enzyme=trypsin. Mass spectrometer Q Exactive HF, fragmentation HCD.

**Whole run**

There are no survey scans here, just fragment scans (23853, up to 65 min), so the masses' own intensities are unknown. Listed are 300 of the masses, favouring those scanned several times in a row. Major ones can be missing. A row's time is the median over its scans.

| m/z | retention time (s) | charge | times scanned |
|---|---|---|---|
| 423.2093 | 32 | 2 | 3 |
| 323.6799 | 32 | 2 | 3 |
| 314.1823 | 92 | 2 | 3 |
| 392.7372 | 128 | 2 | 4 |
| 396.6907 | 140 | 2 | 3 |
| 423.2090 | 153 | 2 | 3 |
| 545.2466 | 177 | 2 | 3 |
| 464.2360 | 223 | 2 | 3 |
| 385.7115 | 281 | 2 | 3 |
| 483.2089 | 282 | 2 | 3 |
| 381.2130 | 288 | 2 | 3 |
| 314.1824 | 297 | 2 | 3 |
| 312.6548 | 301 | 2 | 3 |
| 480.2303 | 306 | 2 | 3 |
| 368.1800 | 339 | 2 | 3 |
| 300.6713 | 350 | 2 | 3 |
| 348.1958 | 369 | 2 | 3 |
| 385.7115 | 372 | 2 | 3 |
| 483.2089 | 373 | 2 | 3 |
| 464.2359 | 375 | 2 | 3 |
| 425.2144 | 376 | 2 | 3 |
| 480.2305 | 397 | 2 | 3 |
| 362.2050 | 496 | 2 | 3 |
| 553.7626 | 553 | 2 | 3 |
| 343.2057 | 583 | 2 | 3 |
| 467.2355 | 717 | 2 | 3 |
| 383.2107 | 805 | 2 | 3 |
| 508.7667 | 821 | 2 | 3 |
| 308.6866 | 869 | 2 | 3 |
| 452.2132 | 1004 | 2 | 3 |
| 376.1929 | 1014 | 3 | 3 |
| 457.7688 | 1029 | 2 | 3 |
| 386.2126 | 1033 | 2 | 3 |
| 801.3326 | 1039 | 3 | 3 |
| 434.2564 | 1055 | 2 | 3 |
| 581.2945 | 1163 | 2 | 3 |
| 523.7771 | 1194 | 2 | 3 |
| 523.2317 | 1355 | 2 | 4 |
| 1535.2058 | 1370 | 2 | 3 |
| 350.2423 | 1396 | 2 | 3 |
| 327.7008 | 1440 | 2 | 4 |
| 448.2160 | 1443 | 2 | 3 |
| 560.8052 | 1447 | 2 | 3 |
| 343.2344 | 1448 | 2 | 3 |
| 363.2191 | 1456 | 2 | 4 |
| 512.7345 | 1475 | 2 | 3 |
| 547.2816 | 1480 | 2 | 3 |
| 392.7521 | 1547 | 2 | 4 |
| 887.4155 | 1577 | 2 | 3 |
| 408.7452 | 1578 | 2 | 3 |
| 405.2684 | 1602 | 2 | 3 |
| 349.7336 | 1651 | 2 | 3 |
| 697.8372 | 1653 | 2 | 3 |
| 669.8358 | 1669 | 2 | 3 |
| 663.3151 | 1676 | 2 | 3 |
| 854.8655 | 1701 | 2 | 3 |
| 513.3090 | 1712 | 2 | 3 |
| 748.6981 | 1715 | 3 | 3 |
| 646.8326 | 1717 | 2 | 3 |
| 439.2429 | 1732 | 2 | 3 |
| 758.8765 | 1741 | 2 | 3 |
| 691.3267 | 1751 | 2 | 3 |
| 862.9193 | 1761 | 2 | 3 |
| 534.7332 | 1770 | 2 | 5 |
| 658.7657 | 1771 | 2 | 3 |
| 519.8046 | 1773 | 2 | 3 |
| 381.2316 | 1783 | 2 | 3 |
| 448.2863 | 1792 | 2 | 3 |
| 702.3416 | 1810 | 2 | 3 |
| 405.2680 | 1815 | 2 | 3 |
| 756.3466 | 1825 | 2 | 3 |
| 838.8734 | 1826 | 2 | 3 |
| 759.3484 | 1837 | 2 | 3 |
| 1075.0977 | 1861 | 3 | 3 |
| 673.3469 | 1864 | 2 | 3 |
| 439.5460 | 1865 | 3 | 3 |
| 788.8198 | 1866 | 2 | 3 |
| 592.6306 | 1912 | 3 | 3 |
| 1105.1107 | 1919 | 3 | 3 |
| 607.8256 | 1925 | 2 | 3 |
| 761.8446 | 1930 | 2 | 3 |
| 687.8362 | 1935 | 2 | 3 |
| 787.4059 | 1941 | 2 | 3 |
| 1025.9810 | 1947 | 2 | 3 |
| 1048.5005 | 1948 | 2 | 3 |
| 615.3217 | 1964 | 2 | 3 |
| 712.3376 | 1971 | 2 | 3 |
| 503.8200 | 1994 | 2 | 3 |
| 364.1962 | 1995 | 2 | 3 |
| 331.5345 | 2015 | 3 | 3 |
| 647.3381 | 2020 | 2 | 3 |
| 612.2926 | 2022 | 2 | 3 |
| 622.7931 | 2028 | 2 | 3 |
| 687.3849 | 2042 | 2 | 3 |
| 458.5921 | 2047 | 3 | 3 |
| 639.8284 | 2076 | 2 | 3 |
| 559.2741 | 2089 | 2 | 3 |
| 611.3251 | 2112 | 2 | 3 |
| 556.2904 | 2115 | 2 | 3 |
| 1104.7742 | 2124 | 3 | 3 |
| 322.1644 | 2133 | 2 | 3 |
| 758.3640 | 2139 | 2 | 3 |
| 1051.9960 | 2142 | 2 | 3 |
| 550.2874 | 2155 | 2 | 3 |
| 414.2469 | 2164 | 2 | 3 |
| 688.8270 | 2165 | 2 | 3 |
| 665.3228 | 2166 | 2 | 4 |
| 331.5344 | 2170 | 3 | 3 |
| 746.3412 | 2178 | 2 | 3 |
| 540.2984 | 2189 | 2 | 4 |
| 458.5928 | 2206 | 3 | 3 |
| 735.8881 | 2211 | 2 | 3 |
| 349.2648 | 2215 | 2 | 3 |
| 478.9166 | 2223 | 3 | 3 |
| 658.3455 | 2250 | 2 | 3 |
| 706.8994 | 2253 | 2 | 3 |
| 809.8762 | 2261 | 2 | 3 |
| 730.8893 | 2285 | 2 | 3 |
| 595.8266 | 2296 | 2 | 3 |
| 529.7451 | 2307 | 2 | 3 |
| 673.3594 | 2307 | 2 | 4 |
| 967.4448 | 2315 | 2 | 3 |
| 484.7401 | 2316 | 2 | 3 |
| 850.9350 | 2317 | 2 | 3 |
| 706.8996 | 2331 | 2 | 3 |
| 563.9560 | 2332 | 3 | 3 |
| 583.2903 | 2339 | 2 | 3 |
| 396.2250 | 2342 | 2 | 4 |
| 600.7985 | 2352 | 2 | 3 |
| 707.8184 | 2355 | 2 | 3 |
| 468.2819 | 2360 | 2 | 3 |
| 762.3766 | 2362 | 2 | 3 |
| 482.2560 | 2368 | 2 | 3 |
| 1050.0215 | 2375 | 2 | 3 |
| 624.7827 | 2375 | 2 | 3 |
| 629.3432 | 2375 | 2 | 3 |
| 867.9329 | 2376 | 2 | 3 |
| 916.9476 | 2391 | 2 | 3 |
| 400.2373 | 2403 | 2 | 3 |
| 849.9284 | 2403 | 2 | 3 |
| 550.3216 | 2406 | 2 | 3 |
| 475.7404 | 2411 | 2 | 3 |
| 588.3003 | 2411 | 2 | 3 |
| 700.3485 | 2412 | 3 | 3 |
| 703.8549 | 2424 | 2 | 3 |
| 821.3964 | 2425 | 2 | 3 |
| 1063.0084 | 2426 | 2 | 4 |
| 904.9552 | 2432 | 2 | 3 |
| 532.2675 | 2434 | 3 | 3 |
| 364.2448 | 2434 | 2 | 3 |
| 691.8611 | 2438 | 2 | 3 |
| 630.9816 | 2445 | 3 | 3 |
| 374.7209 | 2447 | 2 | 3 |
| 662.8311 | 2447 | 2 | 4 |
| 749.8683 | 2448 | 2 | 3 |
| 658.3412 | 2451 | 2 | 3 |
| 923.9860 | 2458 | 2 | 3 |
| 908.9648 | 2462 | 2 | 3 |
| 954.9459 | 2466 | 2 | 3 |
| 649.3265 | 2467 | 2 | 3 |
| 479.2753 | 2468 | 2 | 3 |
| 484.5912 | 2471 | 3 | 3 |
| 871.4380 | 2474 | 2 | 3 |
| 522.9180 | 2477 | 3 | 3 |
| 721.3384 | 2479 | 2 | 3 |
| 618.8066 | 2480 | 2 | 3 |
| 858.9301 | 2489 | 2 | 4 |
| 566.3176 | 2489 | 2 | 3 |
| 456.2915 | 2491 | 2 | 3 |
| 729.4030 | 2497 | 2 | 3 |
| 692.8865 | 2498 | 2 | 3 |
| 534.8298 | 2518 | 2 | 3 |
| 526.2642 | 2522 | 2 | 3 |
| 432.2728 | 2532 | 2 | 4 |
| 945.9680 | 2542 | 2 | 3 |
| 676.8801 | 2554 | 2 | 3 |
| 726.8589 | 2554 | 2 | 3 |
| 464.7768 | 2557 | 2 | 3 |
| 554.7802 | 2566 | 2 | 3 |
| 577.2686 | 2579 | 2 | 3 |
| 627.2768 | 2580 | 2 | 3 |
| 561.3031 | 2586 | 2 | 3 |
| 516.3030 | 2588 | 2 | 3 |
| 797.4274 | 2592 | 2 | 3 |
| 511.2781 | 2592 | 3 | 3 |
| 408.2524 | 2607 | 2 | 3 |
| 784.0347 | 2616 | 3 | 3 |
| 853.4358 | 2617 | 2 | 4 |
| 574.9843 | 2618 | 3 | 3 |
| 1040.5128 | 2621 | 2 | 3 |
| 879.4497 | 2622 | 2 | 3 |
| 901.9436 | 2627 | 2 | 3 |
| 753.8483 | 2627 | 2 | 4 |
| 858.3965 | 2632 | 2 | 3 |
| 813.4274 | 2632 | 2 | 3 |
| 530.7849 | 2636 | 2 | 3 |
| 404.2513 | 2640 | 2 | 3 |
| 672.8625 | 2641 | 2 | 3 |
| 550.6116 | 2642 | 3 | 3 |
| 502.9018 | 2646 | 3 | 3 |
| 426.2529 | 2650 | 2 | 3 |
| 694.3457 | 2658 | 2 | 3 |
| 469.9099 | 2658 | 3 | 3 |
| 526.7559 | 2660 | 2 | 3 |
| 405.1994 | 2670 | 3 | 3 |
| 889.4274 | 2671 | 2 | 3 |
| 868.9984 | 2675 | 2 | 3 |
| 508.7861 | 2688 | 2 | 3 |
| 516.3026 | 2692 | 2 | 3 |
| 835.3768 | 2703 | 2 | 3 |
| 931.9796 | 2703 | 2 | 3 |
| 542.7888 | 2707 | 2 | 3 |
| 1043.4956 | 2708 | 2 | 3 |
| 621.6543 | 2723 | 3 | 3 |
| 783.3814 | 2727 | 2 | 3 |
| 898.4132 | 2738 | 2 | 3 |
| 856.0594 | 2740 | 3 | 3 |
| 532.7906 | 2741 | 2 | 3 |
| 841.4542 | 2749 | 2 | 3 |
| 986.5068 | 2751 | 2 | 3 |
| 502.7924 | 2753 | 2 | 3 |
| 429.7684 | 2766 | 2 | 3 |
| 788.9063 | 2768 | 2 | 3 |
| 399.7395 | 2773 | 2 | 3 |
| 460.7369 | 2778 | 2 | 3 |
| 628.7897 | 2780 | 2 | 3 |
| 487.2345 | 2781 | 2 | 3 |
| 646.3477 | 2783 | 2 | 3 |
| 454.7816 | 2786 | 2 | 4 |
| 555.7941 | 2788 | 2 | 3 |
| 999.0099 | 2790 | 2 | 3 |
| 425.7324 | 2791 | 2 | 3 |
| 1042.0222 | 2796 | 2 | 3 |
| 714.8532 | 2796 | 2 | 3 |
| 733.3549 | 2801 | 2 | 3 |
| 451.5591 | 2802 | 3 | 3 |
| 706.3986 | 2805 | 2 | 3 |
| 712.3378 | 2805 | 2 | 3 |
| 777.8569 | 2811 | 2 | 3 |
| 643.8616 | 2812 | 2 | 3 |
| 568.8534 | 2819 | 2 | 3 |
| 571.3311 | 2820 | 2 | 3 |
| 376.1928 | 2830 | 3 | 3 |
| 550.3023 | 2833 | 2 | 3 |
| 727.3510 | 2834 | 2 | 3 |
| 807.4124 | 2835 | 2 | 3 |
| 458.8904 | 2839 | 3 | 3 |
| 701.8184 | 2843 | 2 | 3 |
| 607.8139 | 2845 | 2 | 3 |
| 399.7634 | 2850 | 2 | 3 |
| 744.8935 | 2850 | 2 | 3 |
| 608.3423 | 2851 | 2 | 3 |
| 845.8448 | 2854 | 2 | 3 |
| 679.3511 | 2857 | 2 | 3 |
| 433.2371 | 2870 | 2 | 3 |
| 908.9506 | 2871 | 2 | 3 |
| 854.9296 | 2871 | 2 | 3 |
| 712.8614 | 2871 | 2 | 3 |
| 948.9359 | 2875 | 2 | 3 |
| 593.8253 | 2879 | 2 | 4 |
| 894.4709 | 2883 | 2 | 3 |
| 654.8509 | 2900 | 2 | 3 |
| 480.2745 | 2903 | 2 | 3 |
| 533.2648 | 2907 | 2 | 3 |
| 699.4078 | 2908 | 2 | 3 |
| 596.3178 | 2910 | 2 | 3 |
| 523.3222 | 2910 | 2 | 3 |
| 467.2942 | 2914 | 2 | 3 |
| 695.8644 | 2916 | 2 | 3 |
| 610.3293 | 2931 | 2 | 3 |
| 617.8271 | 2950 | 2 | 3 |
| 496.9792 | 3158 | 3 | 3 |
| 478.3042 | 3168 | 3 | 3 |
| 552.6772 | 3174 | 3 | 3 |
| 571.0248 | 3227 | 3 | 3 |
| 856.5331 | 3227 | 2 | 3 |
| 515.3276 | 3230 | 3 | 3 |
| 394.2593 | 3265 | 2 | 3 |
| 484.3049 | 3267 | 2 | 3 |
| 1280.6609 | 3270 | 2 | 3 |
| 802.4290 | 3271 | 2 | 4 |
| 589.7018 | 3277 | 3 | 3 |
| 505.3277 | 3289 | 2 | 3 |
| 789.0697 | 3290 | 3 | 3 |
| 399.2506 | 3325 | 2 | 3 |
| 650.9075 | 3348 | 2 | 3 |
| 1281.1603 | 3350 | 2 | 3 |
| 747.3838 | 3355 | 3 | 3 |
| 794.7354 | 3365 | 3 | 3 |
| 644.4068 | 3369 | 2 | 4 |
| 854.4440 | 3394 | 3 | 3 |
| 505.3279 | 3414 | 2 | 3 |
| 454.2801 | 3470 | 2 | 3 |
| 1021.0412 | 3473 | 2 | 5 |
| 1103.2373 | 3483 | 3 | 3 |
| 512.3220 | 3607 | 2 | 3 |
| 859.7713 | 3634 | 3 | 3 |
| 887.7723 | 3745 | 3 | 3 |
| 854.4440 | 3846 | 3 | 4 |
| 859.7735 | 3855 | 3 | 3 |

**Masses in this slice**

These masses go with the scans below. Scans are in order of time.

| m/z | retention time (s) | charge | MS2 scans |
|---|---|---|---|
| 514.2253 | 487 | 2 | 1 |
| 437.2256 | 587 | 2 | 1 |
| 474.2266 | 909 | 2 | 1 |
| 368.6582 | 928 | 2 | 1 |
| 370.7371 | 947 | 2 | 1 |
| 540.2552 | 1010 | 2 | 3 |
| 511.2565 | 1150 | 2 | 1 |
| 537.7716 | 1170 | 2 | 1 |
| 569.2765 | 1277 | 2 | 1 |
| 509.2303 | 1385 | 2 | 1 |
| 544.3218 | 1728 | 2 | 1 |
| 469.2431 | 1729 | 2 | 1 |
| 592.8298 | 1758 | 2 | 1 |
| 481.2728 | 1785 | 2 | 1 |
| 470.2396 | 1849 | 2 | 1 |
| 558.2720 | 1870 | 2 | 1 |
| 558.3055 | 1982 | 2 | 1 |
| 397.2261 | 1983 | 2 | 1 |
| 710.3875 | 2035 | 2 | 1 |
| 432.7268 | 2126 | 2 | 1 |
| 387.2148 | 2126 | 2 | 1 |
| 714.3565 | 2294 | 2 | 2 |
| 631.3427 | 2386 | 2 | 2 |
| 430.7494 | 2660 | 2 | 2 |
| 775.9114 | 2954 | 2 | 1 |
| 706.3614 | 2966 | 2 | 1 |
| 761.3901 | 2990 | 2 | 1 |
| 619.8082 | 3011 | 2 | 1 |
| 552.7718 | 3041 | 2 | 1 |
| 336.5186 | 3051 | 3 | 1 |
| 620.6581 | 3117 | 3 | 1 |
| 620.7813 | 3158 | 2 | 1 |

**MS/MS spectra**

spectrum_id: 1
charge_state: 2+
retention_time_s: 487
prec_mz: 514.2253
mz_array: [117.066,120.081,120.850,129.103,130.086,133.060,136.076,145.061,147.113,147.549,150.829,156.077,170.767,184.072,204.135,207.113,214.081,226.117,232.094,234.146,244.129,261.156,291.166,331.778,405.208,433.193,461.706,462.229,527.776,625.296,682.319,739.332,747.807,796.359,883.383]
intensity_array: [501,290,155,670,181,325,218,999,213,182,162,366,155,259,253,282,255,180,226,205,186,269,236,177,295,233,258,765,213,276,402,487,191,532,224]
First choice: SGSGGGYGGGSGK (0.99)
Peaks accounted for: a2 = 117.066, y1-H2O = 129.103, y1-NH3 = 130.086, Imm-Y = 136.076, b2 = 145.061, y1 = 147.113, y2 = 204.135, b3-H2O = 214.081, b3 = 232.094, y3 = 291.166, y5 = 405.208, y11-H2O²⁺ = 433.193, y12-H2O²⁺ = 461.706, y6 = 462.229, y7 = 625.296, y8 = 682.319, y9 = 739.332, y10 = 796.359, y11 = 883.383

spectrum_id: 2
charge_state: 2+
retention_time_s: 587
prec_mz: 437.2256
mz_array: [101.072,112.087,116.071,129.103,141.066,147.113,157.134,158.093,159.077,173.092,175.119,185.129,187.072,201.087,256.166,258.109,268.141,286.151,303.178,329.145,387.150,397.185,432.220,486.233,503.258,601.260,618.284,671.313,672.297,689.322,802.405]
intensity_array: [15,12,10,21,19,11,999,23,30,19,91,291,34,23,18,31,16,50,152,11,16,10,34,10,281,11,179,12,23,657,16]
First choice: AIADAEQR (0.99)
Peaks accounted for: Imm-Q = 101.072, Imm-R-NH3 = 112.087, a2 = 157.134, y1-NH3 = 158.093, internal AD-CO = 159.077, internal AE-CO = 173.092, y1 = 175.119, b2 = 185.129, internal AD = 187.072, internal AE = 201.087, b3 = 256.166, internal EQ = 258.109, y2-NH3 = 286.151, y2 = 303.178, internal AEQ = 329.145, internal ADAE = 387.150, y3 = 432.220, y4-NH3 = 486.233, y4 = 503.258, y5-NH3 = 601.260, y5 = 618.284, y6-H2O = 671.313, y6-NH3 = 672.297, y6 = 689.322, y7 = 802.405

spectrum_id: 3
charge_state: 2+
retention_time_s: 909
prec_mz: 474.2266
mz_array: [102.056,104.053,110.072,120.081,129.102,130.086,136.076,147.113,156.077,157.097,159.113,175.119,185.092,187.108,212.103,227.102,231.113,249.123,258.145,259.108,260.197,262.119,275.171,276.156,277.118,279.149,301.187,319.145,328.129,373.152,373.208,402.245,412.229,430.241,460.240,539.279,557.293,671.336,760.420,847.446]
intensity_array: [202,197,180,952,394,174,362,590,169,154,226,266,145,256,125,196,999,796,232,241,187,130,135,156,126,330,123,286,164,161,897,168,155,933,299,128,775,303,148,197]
First choice: EFNPSPEK (0.99)
Peaks accounted for: a1 = 102.056, Imm-F = 120.081, y1-H2O = 129.102, y1-NH3 = 130.086, y1 = 147.113, internal PS-CO = 157.097, internal PS = 185.092, internal NP = 212.103, internal PE = 227.102, a2 = 249.123, y2-H2O = 258.145, b2-H2O = 259.108, internal FN = 262.119, y2 = 276.156, b2 = 277.118, y5²⁺ = 279.149, b3-H2O = 373.152, y3 = 373.208, y4 = 460.240, y5-H2O = 539.279, y5 = 557.293, y6 = 671.336

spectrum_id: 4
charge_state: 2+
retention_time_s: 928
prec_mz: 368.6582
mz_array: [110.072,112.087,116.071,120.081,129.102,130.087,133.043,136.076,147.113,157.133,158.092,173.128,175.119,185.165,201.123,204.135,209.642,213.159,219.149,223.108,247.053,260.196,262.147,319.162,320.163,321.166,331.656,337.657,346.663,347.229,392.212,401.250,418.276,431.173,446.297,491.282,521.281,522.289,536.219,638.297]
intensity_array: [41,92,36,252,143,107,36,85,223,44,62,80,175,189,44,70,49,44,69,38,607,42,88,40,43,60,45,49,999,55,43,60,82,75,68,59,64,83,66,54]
First choice: no reliable match

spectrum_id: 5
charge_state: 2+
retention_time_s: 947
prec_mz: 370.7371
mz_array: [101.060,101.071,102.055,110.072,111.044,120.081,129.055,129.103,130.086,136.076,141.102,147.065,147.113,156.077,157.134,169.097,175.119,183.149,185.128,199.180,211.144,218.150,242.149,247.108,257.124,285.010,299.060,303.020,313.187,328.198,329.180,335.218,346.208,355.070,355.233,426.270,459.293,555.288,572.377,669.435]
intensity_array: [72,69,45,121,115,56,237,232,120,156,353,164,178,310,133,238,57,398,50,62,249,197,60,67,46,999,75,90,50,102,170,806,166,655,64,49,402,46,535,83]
First choice: APLIQAK (0.99)
Peaks accounted for: Imm-Q = 101.071, y1-H2O = 129.103, y1-NH3 = 130.086, a2 = 141.102, y1 = 147.113, b2 = 169.097, internal PL-CO = 183.149, internal PL = 211.144, y2 = 218.150, internal IQ = 242.149, internal IQA = 313.187, y3-H2O = 328.198, y3-NH3 = 329.180, y6²⁺ = 335.218, y3 = 346.208, internal LIQ = 355.233, internal LIQA = 426.270, y4 = 459.293, y5 = 572.377, y6 = 669.435

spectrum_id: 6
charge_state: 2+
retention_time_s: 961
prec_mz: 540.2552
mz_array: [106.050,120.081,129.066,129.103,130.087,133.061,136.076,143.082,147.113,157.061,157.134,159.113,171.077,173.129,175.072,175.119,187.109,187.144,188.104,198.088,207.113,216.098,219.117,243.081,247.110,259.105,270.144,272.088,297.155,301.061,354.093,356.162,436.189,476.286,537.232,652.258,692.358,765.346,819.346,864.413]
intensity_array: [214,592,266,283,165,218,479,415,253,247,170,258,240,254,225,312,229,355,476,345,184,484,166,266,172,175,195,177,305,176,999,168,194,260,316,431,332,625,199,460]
First choice: NTVLDTC(+57.02)EK (0.99)
Peaks accounted for: y1-H2O = 129.103, y1-NH3 = 130.087, y1 = 147.113, a2 = 188.104, b2-H2O = 198.088, b2 = 216.098, b3-H2O = 297.155, y3 = 436.189, y4 = 537.232, y5 = 652.258, y6 = 765.346, y7 = 864.413

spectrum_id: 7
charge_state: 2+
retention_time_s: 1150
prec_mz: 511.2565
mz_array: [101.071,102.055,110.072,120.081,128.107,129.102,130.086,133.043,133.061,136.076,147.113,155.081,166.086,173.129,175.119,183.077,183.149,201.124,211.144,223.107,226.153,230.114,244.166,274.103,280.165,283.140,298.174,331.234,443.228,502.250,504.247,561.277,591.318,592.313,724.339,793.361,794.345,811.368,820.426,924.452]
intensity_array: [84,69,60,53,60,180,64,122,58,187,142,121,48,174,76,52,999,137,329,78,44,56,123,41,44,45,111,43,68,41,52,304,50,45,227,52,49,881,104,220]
First choice: PLSYGGSQGR (0.99)
Peaks accounted for: Imm-Q = 101.071, Imm-Y = 136.076, internal LS-CO = 173.129, y1 = 175.119, a2 = 183.149, internal LS = 201.124, b2 = 211.144, b3-H2O = 280.165, b3 = 298.174, b4-H2O = 443.228, prec-H2O²⁺ = 502.250, y5 = 504.247, y6 = 561.277, y7 = 724.339, y8-H2O = 793.361, y8-NH3 = 794.345, y8 = 811.368, y9 = 924.452

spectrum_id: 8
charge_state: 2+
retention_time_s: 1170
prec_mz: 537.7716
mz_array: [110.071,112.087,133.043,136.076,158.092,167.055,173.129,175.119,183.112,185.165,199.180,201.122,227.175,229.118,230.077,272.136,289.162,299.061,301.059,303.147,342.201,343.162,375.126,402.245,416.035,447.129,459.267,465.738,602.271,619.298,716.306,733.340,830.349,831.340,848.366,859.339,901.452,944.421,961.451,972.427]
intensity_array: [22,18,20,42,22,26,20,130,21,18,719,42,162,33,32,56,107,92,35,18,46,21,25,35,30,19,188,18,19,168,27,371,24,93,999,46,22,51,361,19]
First choice: ILDNC(+57.02)GINR (0.99)
Peaks accounted for: Imm-R-NH3 = 112.087, Imm-C(cam) = 133.043, y1-NH3 = 158.092, y1 = 175.119, a2 = 199.180, internal LD-CO = 201.122, b2 = 227.175, internal LD = 229.118, internal DN = 230.077, y2-NH3 = 272.136, y2 = 289.162, b3 = 342.201, internal LDN = 343.162, y3 = 402.245, internal DNC(+57.02)G = 447.129, y4 = 459.267, y5-NH3 = 602.271, y5 = 619.298, y6-NH3 = 716.306, y6 = 733.340, y7-H2O = 830.349, y7-NH3 = 831.340, y7 = 848.366, y8-NH3 = 944.421, y8 = 961.451

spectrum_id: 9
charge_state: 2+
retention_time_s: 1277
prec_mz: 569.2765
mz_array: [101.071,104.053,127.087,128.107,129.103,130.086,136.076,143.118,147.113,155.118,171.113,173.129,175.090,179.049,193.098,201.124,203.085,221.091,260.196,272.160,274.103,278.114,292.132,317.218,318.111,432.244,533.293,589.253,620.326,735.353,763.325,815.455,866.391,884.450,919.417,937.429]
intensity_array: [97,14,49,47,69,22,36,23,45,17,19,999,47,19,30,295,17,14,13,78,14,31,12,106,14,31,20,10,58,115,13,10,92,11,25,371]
First choice: TVAMDSTDGLK (0.99)
Peaks accounted for: Imm-M = 104.053, y1-H2O = 129.103, y1-NH3 = 130.086, internal VA-CO = 143.118, y1 = 147.113, internal VA = 171.113, a2 = 173.129, internal AM-CO = 175.090, b2 = 201.124, internal AM = 203.085, y2 = 260.196, b3 = 272.160, internal TDG = 274.103, y3 = 317.218, internal AMD = 318.111, y4 = 432.244, y5 = 533.293, y6 = 620.326, y7 = 735.353, y8 = 866.391, y9-H2O = 919.417, y9 = 937.429

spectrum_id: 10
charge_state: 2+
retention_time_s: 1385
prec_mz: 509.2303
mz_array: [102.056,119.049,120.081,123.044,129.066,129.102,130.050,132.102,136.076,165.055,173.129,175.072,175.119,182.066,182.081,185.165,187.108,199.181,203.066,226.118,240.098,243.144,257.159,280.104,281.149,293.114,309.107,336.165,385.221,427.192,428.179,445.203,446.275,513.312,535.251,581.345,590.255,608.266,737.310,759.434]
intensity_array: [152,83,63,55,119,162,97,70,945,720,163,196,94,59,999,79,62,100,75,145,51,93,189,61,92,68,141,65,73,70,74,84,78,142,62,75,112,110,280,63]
First choice: DSNKYEVY (0.99)
Peaks accounted for: Imm-E = 102.056, Imm-Y = 136.076, a2 = 175.072, y1 = 182.081, b2 = 203.066, internal NK = 243.144, y2 = 281.149, internal YE = 293.114, b4-H2O = 427.192, b4-NH3 = 428.179, b4 = 445.203, internal NKYE = 535.251, b5-H2O = 590.255, b5 = 608.266, b6 = 737.310

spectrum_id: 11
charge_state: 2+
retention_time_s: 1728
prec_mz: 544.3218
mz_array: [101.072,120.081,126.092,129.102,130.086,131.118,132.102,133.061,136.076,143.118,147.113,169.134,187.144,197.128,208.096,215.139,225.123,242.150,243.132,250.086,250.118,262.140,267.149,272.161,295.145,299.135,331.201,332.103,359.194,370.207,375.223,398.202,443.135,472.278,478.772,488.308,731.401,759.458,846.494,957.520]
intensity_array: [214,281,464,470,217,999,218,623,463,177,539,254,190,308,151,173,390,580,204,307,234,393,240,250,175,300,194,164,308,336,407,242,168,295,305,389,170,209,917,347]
First choice: IQSTGIILDK (0.99)
Peaks accounted for: Imm-Q = 101.072, y1-H2O = 129.102, y1-NH3 = 130.086, y1 = 147.113, b2-NH3 = 225.123, b2 = 242.150, y2 = 262.140, internal TGI = 272.161, internal STGI = 359.194, y3 = 375.223, y9-H2O²⁺ = 478.772, y4 = 488.308, y7 = 759.458, y8 = 846.494, y9-NH3 = 957.520

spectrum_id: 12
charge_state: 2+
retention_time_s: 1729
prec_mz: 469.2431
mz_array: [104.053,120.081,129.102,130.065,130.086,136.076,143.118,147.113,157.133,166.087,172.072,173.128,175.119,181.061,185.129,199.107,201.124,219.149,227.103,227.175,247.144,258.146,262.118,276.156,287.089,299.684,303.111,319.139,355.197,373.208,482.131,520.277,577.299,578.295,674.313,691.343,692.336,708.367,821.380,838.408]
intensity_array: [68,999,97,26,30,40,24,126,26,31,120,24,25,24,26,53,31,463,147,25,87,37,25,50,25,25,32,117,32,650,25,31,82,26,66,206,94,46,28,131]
First choice: VFNGFPEK (0.99)
Peaks accounted for: Imm-F = 120.081, y1-H2O = 129.102, y1-NH3 = 130.086, y1 = 147.113, internal NG = 172.072, internal PE-CO = 199.107, a2 = 219.149, internal PE = 227.103, b2 = 247.144, y2-H2O = 258.146, internal FN = 262.118, y2 = 276.156, internal FNG = 319.139, y3-H2O = 355.197, y3 = 373.208, y4 = 520.277, y5 = 577.299, y6-NH3 = 674.313, y6 = 691.343, y7-NH3 = 821.380, y7 = 838.408

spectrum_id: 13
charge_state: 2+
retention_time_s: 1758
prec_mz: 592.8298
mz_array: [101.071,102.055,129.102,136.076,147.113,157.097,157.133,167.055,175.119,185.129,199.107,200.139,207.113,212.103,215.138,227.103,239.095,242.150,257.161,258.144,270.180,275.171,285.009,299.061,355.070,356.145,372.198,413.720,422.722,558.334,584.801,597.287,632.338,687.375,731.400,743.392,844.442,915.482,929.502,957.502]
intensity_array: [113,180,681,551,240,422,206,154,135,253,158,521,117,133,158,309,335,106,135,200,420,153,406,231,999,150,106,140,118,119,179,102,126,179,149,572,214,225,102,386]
First choice: GVLATPEELQK (0.99)
Peaks accounted for: Imm-Q = 101.071, Imm-E = 102.055, a2 = 129.102, y1 = 147.113, b2 = 157.097, y2-H2O = 257.161, y2-NH3 = 258.144, b3 = 270.180, y2 = 275.171, internal PEE = 356.145, y6²⁺ = 372.198, y7-H2O²⁺ = 413.720, y7²⁺ = 422.722, internal PEELQ = 597.287, y6 = 743.392, y7 = 844.442, y8 = 915.482

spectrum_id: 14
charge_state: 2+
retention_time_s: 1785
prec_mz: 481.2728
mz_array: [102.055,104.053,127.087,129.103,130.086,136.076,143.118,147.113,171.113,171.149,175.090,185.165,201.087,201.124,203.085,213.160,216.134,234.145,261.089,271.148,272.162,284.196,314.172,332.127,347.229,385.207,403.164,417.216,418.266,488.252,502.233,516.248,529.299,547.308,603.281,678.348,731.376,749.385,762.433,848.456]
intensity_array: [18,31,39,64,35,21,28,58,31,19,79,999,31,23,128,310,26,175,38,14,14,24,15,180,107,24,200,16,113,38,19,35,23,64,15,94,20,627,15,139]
First choice: IVAMEALSK (0.99)
Peaks accounted for: Imm-E = 102.055, Imm-M = 104.053, y1-H2O = 129.103, y1-NH3 = 130.086, internal VA-CO = 143.118, y1 = 147.113, internal VA = 171.113, internal AM-CO = 175.090, a2 = 185.165, internal EA = 201.087, y4-NH3²⁺ = 201.124, internal AM = 203.085, b2 = 213.160, y2-H2O = 216.134, y2 = 234.145, internal ME = 261.089, internal ALS = 272.162, b3 = 284.196, internal EAL = 314.172, internal AME = 332.127, y3 = 347.229, internal AMEA = 403.164, y4 = 418.266, y5-H2O = 529.299, y5 = 547.308, y6 = 678.348, y7-H2O = 731.376, y7 = 749.385, y8 = 848.456

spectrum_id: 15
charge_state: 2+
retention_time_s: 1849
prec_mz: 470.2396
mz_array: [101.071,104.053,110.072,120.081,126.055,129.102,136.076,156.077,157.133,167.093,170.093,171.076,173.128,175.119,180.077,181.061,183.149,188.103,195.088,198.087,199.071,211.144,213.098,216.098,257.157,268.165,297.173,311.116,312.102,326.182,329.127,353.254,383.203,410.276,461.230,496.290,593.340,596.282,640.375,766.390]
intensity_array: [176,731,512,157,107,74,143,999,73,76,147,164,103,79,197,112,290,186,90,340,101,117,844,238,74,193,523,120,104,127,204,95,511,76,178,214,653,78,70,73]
First choice: QSMPLGLGH (0.99)
Peaks accounted for: a1 = 101.071, Imm-M = 104.053, Imm-H = 110.072, y1 = 156.077, internal PL-CO = 183.149, a2 = 188.103, y2-H2O = 195.088, b2-H2O = 198.087, b2-NH3 = 199.071, internal PL = 211.144, y2 = 213.098, b2 = 216.098, internal PLG = 268.165, y6²⁺ = 297.173, y3 = 326.182, b3-H2O = 329.127, y4 = 383.203, prec-H2O²⁺ = 461.230, y5 = 496.290, y6 = 593.340, b6-H2O = 596.282, b8-H2O = 766.390

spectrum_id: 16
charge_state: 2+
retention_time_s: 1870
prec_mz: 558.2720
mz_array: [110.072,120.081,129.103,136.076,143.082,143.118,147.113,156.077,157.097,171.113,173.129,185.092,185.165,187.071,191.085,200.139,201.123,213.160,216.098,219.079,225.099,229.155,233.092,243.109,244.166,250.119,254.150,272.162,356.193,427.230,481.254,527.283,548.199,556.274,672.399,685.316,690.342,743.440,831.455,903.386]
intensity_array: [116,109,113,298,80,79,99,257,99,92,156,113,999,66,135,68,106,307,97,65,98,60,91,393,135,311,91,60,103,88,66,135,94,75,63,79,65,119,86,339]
First choice: IVSMEEAISH (0.99)
Peaks accounted for: Imm-H = 110.072, y1 = 156.077, internal IS-CO = 173.129, a2 = 185.165, internal SM-CO = 191.085, internal IS = 201.123, b2 = 213.160, internal SM = 219.079, y2-H2O = 225.099, y2 = 243.109, internal AIS-H2O = 254.150, internal AIS = 272.162, y3 = 356.193, y4 = 427.230, y5 = 556.274, y6 = 685.316, y8 = 903.386

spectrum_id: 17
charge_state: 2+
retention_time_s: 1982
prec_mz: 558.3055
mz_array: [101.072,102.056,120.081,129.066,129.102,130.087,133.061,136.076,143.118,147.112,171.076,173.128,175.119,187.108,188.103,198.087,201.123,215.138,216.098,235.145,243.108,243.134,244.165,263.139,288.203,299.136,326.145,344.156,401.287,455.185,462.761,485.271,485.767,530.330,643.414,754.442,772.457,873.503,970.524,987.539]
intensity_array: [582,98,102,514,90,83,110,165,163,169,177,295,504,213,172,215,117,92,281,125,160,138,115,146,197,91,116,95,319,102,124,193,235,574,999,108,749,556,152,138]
First choice: GANTEIELIR (0.99)
Peaks accounted for: a2 = 101.072, Imm-E = 102.056, b2 = 129.066, y1 = 175.119, internal NT-CO = 188.103, internal NT-H2O = 198.087, internal EI-CO = 215.138, internal NT = 216.098, b3 = 243.108, internal EI = 243.134, y2 = 288.203, b4-H2O = 326.145, b4 = 344.156, y3 = 401.287, b5-H2O = 455.185, y8-H2O²⁺ = 485.271, y8-NH3²⁺ = 485.767, y4 = 530.330, y5 = 643.414, y6-H2O = 754.442, y6 = 772.457, y7 = 873.503, y8-NH3 = 970.524, y8 = 987.539

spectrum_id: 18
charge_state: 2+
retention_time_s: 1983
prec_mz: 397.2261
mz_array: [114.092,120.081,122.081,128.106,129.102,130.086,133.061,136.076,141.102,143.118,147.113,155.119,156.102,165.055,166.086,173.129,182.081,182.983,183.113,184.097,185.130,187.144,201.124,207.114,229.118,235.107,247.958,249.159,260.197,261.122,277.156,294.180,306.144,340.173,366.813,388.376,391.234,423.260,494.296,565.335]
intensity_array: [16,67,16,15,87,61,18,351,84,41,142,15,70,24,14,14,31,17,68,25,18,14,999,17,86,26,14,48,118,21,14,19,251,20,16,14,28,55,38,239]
First choice: DIAAYIK (0.85)
Peaks accounted for: y1-H2O = 129.102, y1-NH3 = 130.086, Imm-Y = 136.076, y1 = 147.113, internal IA = 185.130, a2 = 201.124, internal AY-CO = 207.114, b2 = 229.118, internal AY = 235.107, internal YI-CO = 249.159, y2 = 260.197, internal YI = 277.156, internal AAY = 306.144, y3 = 423.260, y4 = 494.296, y5 = 565.335

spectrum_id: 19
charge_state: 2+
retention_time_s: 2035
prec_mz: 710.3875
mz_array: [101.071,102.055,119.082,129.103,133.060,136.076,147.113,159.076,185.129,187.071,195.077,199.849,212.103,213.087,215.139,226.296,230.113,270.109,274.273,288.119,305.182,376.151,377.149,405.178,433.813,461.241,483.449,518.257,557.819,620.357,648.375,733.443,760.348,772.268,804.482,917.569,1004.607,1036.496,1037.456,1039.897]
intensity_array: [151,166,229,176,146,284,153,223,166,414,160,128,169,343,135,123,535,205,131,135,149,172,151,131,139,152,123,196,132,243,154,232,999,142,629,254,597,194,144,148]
First choice: GETQSLAITTLGTK (0.99)
Peaks accounted for: Imm-Q = 101.071, Imm-E = 102.055, y1-H2O = 129.103, y1 = 147.113, a2 = 159.076, b2 = 187.071, b3-H2O = 270.109, b3 = 288.119, y3 = 305.182, y11-H2O²⁺ = 557.819, y6 = 620.357, y7 = 733.443, y8 = 804.482, y9 = 917.569, y10 = 1004.607

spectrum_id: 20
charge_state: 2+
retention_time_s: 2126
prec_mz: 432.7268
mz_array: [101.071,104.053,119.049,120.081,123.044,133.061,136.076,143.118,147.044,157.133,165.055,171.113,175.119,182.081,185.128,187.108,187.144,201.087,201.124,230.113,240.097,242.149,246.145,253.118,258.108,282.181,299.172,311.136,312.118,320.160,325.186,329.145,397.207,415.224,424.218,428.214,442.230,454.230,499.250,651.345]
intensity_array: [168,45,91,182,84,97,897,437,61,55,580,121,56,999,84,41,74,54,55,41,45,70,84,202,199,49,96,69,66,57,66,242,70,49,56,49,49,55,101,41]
First choice: GIQEAIAY (0.99)
Peaks accounted for: Imm-Q = 101.071, Imm-Y = 136.076, a2 = 143.118, internal AI-CO = 157.133, b2 = 171.113, y1 = 182.081, internal AI = 185.128, internal EA = 201.087, internal QE-CO = 230.113, internal QE-H2O = 240.097, internal IQ = 242.149, y2 = 253.118, internal QE = 258.108, b3 = 299.172, internal QEA-H2O = 311.136, internal QEA = 329.145, prec-NH3²⁺ = 424.218, b4 = 428.214, internal IQEA = 442.230, b5 = 499.250

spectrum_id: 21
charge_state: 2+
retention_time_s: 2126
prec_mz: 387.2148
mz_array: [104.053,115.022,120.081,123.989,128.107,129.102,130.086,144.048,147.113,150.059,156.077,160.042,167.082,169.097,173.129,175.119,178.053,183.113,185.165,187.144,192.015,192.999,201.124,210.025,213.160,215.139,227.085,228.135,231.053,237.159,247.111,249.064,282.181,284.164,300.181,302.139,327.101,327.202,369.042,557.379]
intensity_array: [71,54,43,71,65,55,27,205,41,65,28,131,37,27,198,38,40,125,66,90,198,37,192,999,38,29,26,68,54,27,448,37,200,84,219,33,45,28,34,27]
First choice: VTVINPM (0.85)
Peaks accounted for: Imm-M = 104.053, y1 = 150.059, a2 = 173.129, b2-H2O = 183.113, b2 = 201.124, y2 = 247.111, b3-H2O = 282.181, internal VIN = 327.202

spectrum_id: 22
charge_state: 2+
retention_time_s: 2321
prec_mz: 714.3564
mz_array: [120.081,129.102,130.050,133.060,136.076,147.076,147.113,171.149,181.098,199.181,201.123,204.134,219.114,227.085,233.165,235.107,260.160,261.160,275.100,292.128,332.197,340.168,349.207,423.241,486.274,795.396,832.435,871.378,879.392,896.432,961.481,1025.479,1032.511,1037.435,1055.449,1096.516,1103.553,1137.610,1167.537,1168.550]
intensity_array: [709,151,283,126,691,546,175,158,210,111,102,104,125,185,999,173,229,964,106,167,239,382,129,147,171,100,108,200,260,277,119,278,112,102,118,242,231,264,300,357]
First choice: LFAAETAM(+15.99)EVTTK (0.99)
Peaks accounted for: Imm-F = 120.081, y1-H2O = 129.102, y1 = 147.113, internal VT = 201.123, internal FA = 219.114, a2 = 233.165, b2 = 261.160, b3 = 332.197, y3 = 349.207, y7 = 795.396, y8-CH4SO = 832.435, y8 = 896.432, y9-CH4SO = 961.481, y9 = 1025.479, y10-CH4SO = 1032.511, y10 = 1096.516, y11-CH4SO = 1103.553

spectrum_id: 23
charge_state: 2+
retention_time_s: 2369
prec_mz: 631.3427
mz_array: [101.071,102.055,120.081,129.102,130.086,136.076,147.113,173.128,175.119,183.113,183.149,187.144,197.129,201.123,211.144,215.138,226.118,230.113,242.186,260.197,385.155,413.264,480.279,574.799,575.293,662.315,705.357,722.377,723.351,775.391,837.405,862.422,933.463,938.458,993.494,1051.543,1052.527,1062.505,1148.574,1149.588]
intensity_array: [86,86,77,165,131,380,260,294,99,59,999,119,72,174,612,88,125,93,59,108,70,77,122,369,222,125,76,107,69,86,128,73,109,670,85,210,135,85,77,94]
First choice: LPITDQNGYLK (0.99)
Peaks accounted for: Imm-Q = 101.071, y1-H2O = 129.102, y1-NH3 = 130.086, Imm-Y = 136.076, y1 = 147.113, a2 = 183.149, internal IT-CO = 187.144, internal IT-H2O = 197.129, b2 = 211.144, internal IT = 215.138, y2-H2O = 242.186, y2 = 260.197, y4 = 480.279, y10²⁺ = 574.799, y6-NH3 = 705.357, y6 = 722.377, y7 = 837.405, y8 = 938.458, y9 = 1051.543, y10 = 1148.574, y10 iso1 = 1149.588

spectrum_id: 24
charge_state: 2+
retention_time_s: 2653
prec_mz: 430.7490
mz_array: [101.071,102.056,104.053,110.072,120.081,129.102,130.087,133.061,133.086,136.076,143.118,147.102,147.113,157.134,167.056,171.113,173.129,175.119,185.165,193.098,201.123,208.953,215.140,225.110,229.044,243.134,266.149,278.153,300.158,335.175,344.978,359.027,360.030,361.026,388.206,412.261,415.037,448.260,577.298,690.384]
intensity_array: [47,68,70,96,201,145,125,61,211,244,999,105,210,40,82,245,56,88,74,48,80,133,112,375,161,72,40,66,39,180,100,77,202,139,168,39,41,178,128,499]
First choice: AVLEIGMK (0.99)
Peaks accounted for: Imm-E = 102.056, Imm-M = 104.053, y1-H2O = 129.102, y1-NH3 = 130.087, a2 = 143.118, y1 = 147.113, b2 = 171.113, internal LE-CO = 215.140, internal LE = 243.134, y2 = 278.153, internal EIG = 300.158, y3 = 335.175, y4 = 448.260, y5 = 577.298, y6 = 690.384

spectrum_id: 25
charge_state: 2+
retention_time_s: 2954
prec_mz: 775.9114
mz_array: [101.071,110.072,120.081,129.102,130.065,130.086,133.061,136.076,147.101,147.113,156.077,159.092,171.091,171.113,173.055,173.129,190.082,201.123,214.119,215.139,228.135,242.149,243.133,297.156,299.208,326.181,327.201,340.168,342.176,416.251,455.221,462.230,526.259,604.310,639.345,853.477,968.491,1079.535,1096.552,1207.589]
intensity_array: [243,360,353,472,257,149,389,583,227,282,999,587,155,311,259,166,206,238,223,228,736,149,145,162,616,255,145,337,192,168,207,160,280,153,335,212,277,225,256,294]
First choice: IGGVQQDTILAEGLH (0.99)
Peaks accounted for: Imm-Q = 101.071, Imm-H = 110.072, y1 = 156.077, b2 = 171.113, internal GGV = 214.119, internal TI = 215.139, b3 = 228.135, a4 = 299.208, y3 = 326.181, b4 = 327.201, internal GGVQ = 342.176, y4 = 455.221, y5 = 526.259, y11-NH3²⁺ = 604.310, y6 = 639.345, y8 = 853.477, y9 = 968.491, y10-NH3 = 1079.535, y10 = 1096.552, y11-NH3 = 1207.589

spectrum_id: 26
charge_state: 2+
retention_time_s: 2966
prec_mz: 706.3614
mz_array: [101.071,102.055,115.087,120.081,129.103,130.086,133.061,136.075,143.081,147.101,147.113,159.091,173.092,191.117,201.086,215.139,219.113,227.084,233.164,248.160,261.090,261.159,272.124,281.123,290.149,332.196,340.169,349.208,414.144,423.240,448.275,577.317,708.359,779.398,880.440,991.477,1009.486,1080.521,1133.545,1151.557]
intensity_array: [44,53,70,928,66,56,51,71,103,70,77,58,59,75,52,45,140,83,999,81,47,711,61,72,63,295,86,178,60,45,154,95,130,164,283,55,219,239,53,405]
Against scan 22, the neutral mass is about 15.99 Da lighter. Recurring here: that scan's b2, b3, y1 and y3. Moved by the same mass: that scan's y7 to 779.398, y8 to 880.440, y9 to 1009.486, y10 to 1080.521.
First choice: LFAAETAMEVTTK (0.99)
Peaks accounted for: Imm-E = 102.055, internal AA-CO = 115.087, Imm-F = 120.081, y1-H2O = 129.103, y1-NH3 = 130.086, internal AA = 143.081, y1 = 147.113, internal TA = 173.092, internal FA-CO = 191.117, internal AE = 201.086, internal FA = 219.113, a2 = 233.164, y2 = 248.160, internal ME = 261.090, b2 = 261.159, internal AAE = 272.124, internal FAA = 290.149, b3 = 332.196, y3 = 349.208, y4 = 448.275, y5 = 577.317, y6 = 708.359, y7 = 779.398, y8 = 880.440, y9-H2O = 991.477, y9 = 1009.486, y10 = 1080.521, y11-H2O = 1133.545, y11 = 1151.557

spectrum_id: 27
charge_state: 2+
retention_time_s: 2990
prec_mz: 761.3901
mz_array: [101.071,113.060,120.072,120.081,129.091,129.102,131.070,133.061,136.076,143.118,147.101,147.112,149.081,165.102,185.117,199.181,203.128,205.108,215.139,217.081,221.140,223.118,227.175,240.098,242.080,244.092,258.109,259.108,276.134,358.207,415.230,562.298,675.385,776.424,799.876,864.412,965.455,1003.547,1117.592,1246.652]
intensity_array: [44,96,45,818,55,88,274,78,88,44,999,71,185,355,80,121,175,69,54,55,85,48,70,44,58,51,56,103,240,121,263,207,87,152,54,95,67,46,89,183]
First choice: FQENNLTIFGPNK (0.99)
Peaks accounted for: Imm-Q = 101.071, Imm-F = 120.081, y1-H2O = 129.102, y1 = 147.112, internal LT = 215.139, internal QE-H2O = 240.098, internal EN = 244.092, internal QE = 258.109, b2-NH3 = 259.108, b2 = 276.134, y3 = 358.207, y4 = 415.230, y5 = 562.298, y6 = 675.385, y7 = 776.424, y9 = 1003.547, y10 = 1117.592, y11 = 1246.652

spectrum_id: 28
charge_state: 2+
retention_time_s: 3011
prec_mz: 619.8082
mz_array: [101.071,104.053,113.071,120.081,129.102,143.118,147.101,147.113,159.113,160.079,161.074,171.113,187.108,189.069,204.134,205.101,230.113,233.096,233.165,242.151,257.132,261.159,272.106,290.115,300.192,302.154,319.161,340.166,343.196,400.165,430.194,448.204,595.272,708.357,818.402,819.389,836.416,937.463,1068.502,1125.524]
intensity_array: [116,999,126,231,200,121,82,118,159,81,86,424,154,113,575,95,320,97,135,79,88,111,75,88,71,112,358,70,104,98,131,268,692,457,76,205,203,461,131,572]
First choice: IGMTQIFEDGK (0.99)
Peaks accounted for: Imm-Q = 101.071, Imm-M = 104.053, Imm-F = 120.081, y1-H2O = 129.102, a2 = 143.118, y1 = 147.113, internal GM-CO = 161.074, b2 = 171.113, y2-NH3 = 187.108, internal GM = 189.069, y2 = 204.134, internal MT-CO = 205.101, internal TQ = 230.113, internal MT = 233.096, internal IF-CO = 233.165, internal QI = 242.151, internal IF = 261.159, internal GMT-H2O = 272.106, internal GMT = 290.115, b3 = 302.154, y3 = 319.161, internal TQI = 343.196, y4-H2O = 430.194, y4 = 448.204, y5 = 595.272, y6 = 708.357, y7-H2O = 818.402, y7-NH3 = 819.389, y7 = 836.416, y8 = 937.463, y9 = 1068.502, y10 = 1125.524

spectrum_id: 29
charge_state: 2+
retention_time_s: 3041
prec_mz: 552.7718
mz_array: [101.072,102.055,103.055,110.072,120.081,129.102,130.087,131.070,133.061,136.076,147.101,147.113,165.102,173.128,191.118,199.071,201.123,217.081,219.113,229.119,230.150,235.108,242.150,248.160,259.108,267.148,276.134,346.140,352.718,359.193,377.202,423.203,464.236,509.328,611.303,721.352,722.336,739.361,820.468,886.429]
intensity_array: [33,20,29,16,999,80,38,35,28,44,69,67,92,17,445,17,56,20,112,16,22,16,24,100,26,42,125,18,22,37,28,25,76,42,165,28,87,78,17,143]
First choice: AFFQFSETK (0.99)
Peaks accounted for: Imm-Q = 101.072, Imm-E = 102.055, Imm-F = 120.081, y1-H2O = 129.102, y1-NH3 = 130.087, y1 = 147.113, a2 = 191.118, internal SE-H2O = 199.071, internal SE = 217.081, b2 = 219.113, y2-H2O = 230.150, internal FS = 235.108, y2 = 248.160, internal FQ = 276.134, y3-H2O = 359.193, y3 = 377.202, internal FFQ = 423.203, y4 = 464.236, y5 = 611.303, y6-H2O = 721.352, y6-NH3 = 722.336, y6 = 739.361, y7 = 886.429

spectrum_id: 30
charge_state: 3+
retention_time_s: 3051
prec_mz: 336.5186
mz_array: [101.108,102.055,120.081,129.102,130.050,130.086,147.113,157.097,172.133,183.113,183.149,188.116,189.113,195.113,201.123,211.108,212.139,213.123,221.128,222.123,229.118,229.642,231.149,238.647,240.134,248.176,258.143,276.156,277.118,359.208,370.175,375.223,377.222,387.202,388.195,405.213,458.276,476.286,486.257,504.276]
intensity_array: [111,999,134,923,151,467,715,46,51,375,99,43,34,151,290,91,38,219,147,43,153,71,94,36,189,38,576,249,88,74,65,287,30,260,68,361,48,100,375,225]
First choice: KFEVEVEK (0.98)
Peaks accounted for: a1 = 101.108, Imm-E = 102.055, Imm-F = 120.081, y1-H2O = 129.102, y1-NH3 = 130.086, y1 = 147.113, y3²⁺ = 188.116, internal EV-CO = 201.123, internal EV-H2O = 211.108, internal EV = 229.118, a2 = 248.176, y2-H2O = 258.143, y2 = 276.156, internal FE = 277.118, y3 = 375.223, a3 = 377.222, b3-H2O = 387.202, b3 = 405.213, a4 = 476.286, y4-H2O = 486.257, b4 = 504.276

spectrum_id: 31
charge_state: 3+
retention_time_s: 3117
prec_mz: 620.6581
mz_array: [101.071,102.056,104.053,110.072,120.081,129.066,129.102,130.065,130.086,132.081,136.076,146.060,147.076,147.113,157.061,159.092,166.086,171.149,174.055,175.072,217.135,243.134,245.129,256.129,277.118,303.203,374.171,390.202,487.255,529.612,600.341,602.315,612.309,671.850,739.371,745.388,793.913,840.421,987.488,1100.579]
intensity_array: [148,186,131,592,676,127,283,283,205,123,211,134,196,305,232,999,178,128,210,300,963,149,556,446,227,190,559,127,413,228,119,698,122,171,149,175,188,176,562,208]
First choice: SSVPFELIFTHPSDGVK (0.99)
Peaks accounted for: Imm-E = 102.056, Imm-H = 110.072, Imm-F = 120.081, y1-H2O = 129.102, y1-NH3 = 130.086, a2 = 147.076, y1 = 147.113, b2-H2O = 157.061, b2 = 175.072, internal PF-CO = 217.135, internal EL = 243.134, internal PF = 245.129, b3-H2O = 256.129, internal FE = 277.118, y3 = 303.203, internal PFE = 374.171, internal FEL = 390.202, y5-H2O = 487.255, y14³⁺ = 529.612, internal PFELI = 600.341, y6 = 602.315, y12²⁺ = 671.850, y7 = 739.371, y13²⁺ = 745.388, y14²⁺ = 793.913, y8 = 840.421, y9 = 987.488, y10 = 1100.579

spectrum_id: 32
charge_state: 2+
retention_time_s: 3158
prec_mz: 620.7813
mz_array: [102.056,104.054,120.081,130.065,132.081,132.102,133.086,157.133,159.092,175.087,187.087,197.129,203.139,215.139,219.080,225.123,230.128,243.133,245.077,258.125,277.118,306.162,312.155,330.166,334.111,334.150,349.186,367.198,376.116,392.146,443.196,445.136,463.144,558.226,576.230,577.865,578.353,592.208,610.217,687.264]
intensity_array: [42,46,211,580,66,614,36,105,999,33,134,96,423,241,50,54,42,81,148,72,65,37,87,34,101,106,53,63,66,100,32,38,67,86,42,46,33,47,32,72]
First choice: ELSMDEFWAL (0.99)
Peaks accounted for: a1 = 102.056, Imm-M = 104.054, Imm-F = 120.081, y1 = 132.102, Imm-W = 159.092, y2 = 203.139, a2 = 215.139, internal SM = 219.080, b2-H2O = 225.123, internal WA-CO = 230.128, b2 = 243.133, internal DE = 245.077, internal WA = 258.125, internal EF = 277.118, b3-H2O = 312.155, b3 = 330.166, internal MDE = 376.116, internal DEF = 392.146, b4-H2O = 443.196, b5-H2O = 558.226, b5 = 576.230, b6-H2O = 687.264

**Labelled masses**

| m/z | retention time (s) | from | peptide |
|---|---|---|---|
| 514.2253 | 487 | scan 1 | SGSGGGYGGGSGK |
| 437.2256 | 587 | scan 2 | AIADAEQR |
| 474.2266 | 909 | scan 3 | EFNPSPEK |
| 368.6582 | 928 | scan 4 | unknown |
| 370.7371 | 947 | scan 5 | APLIQAK |
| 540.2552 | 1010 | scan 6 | NTVLDTC(+57.02)EK |
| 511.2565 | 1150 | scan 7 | PLSYGGSQGR |
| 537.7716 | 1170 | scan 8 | ILDNC(+57.02)GINR |
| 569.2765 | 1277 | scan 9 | TVAMDSTDGLK |
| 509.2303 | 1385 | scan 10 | DSNKYEVY |
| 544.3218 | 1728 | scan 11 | IQSTGIILDK |
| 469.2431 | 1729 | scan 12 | VFNGFPEK |
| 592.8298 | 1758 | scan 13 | GVLATPEELQK |
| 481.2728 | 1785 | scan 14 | IVAMEALSK |
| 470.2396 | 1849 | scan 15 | QSMPLGLGH |
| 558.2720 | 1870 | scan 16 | IVSMEEAISH |
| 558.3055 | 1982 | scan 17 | GANTEIELIR |
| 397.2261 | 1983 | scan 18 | DIAAYIK |
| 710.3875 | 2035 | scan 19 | GETQSLAITTLGTK |
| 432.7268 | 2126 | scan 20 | GIQEAIAY |
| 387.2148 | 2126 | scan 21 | VTVINPM |
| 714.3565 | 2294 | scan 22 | LFAAETAM(+15.99)EVTTK |
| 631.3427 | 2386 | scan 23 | LPITDQNGYLK |
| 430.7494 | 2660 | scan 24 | AVLEIGMK |
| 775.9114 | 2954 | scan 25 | IGGVQQDTILAEGLH |
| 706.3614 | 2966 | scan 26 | LFAAETAMEVTTK |
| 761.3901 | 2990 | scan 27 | FQENNLTIFGPNK |
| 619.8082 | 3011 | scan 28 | IGMTQIFEDGK |
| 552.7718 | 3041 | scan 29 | AFFQFSETK |
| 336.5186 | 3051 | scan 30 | KFEVEVEK |
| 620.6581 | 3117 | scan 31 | SSVPFELIFTHPSDGVK |
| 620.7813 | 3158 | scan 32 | ELSMDEFWAL |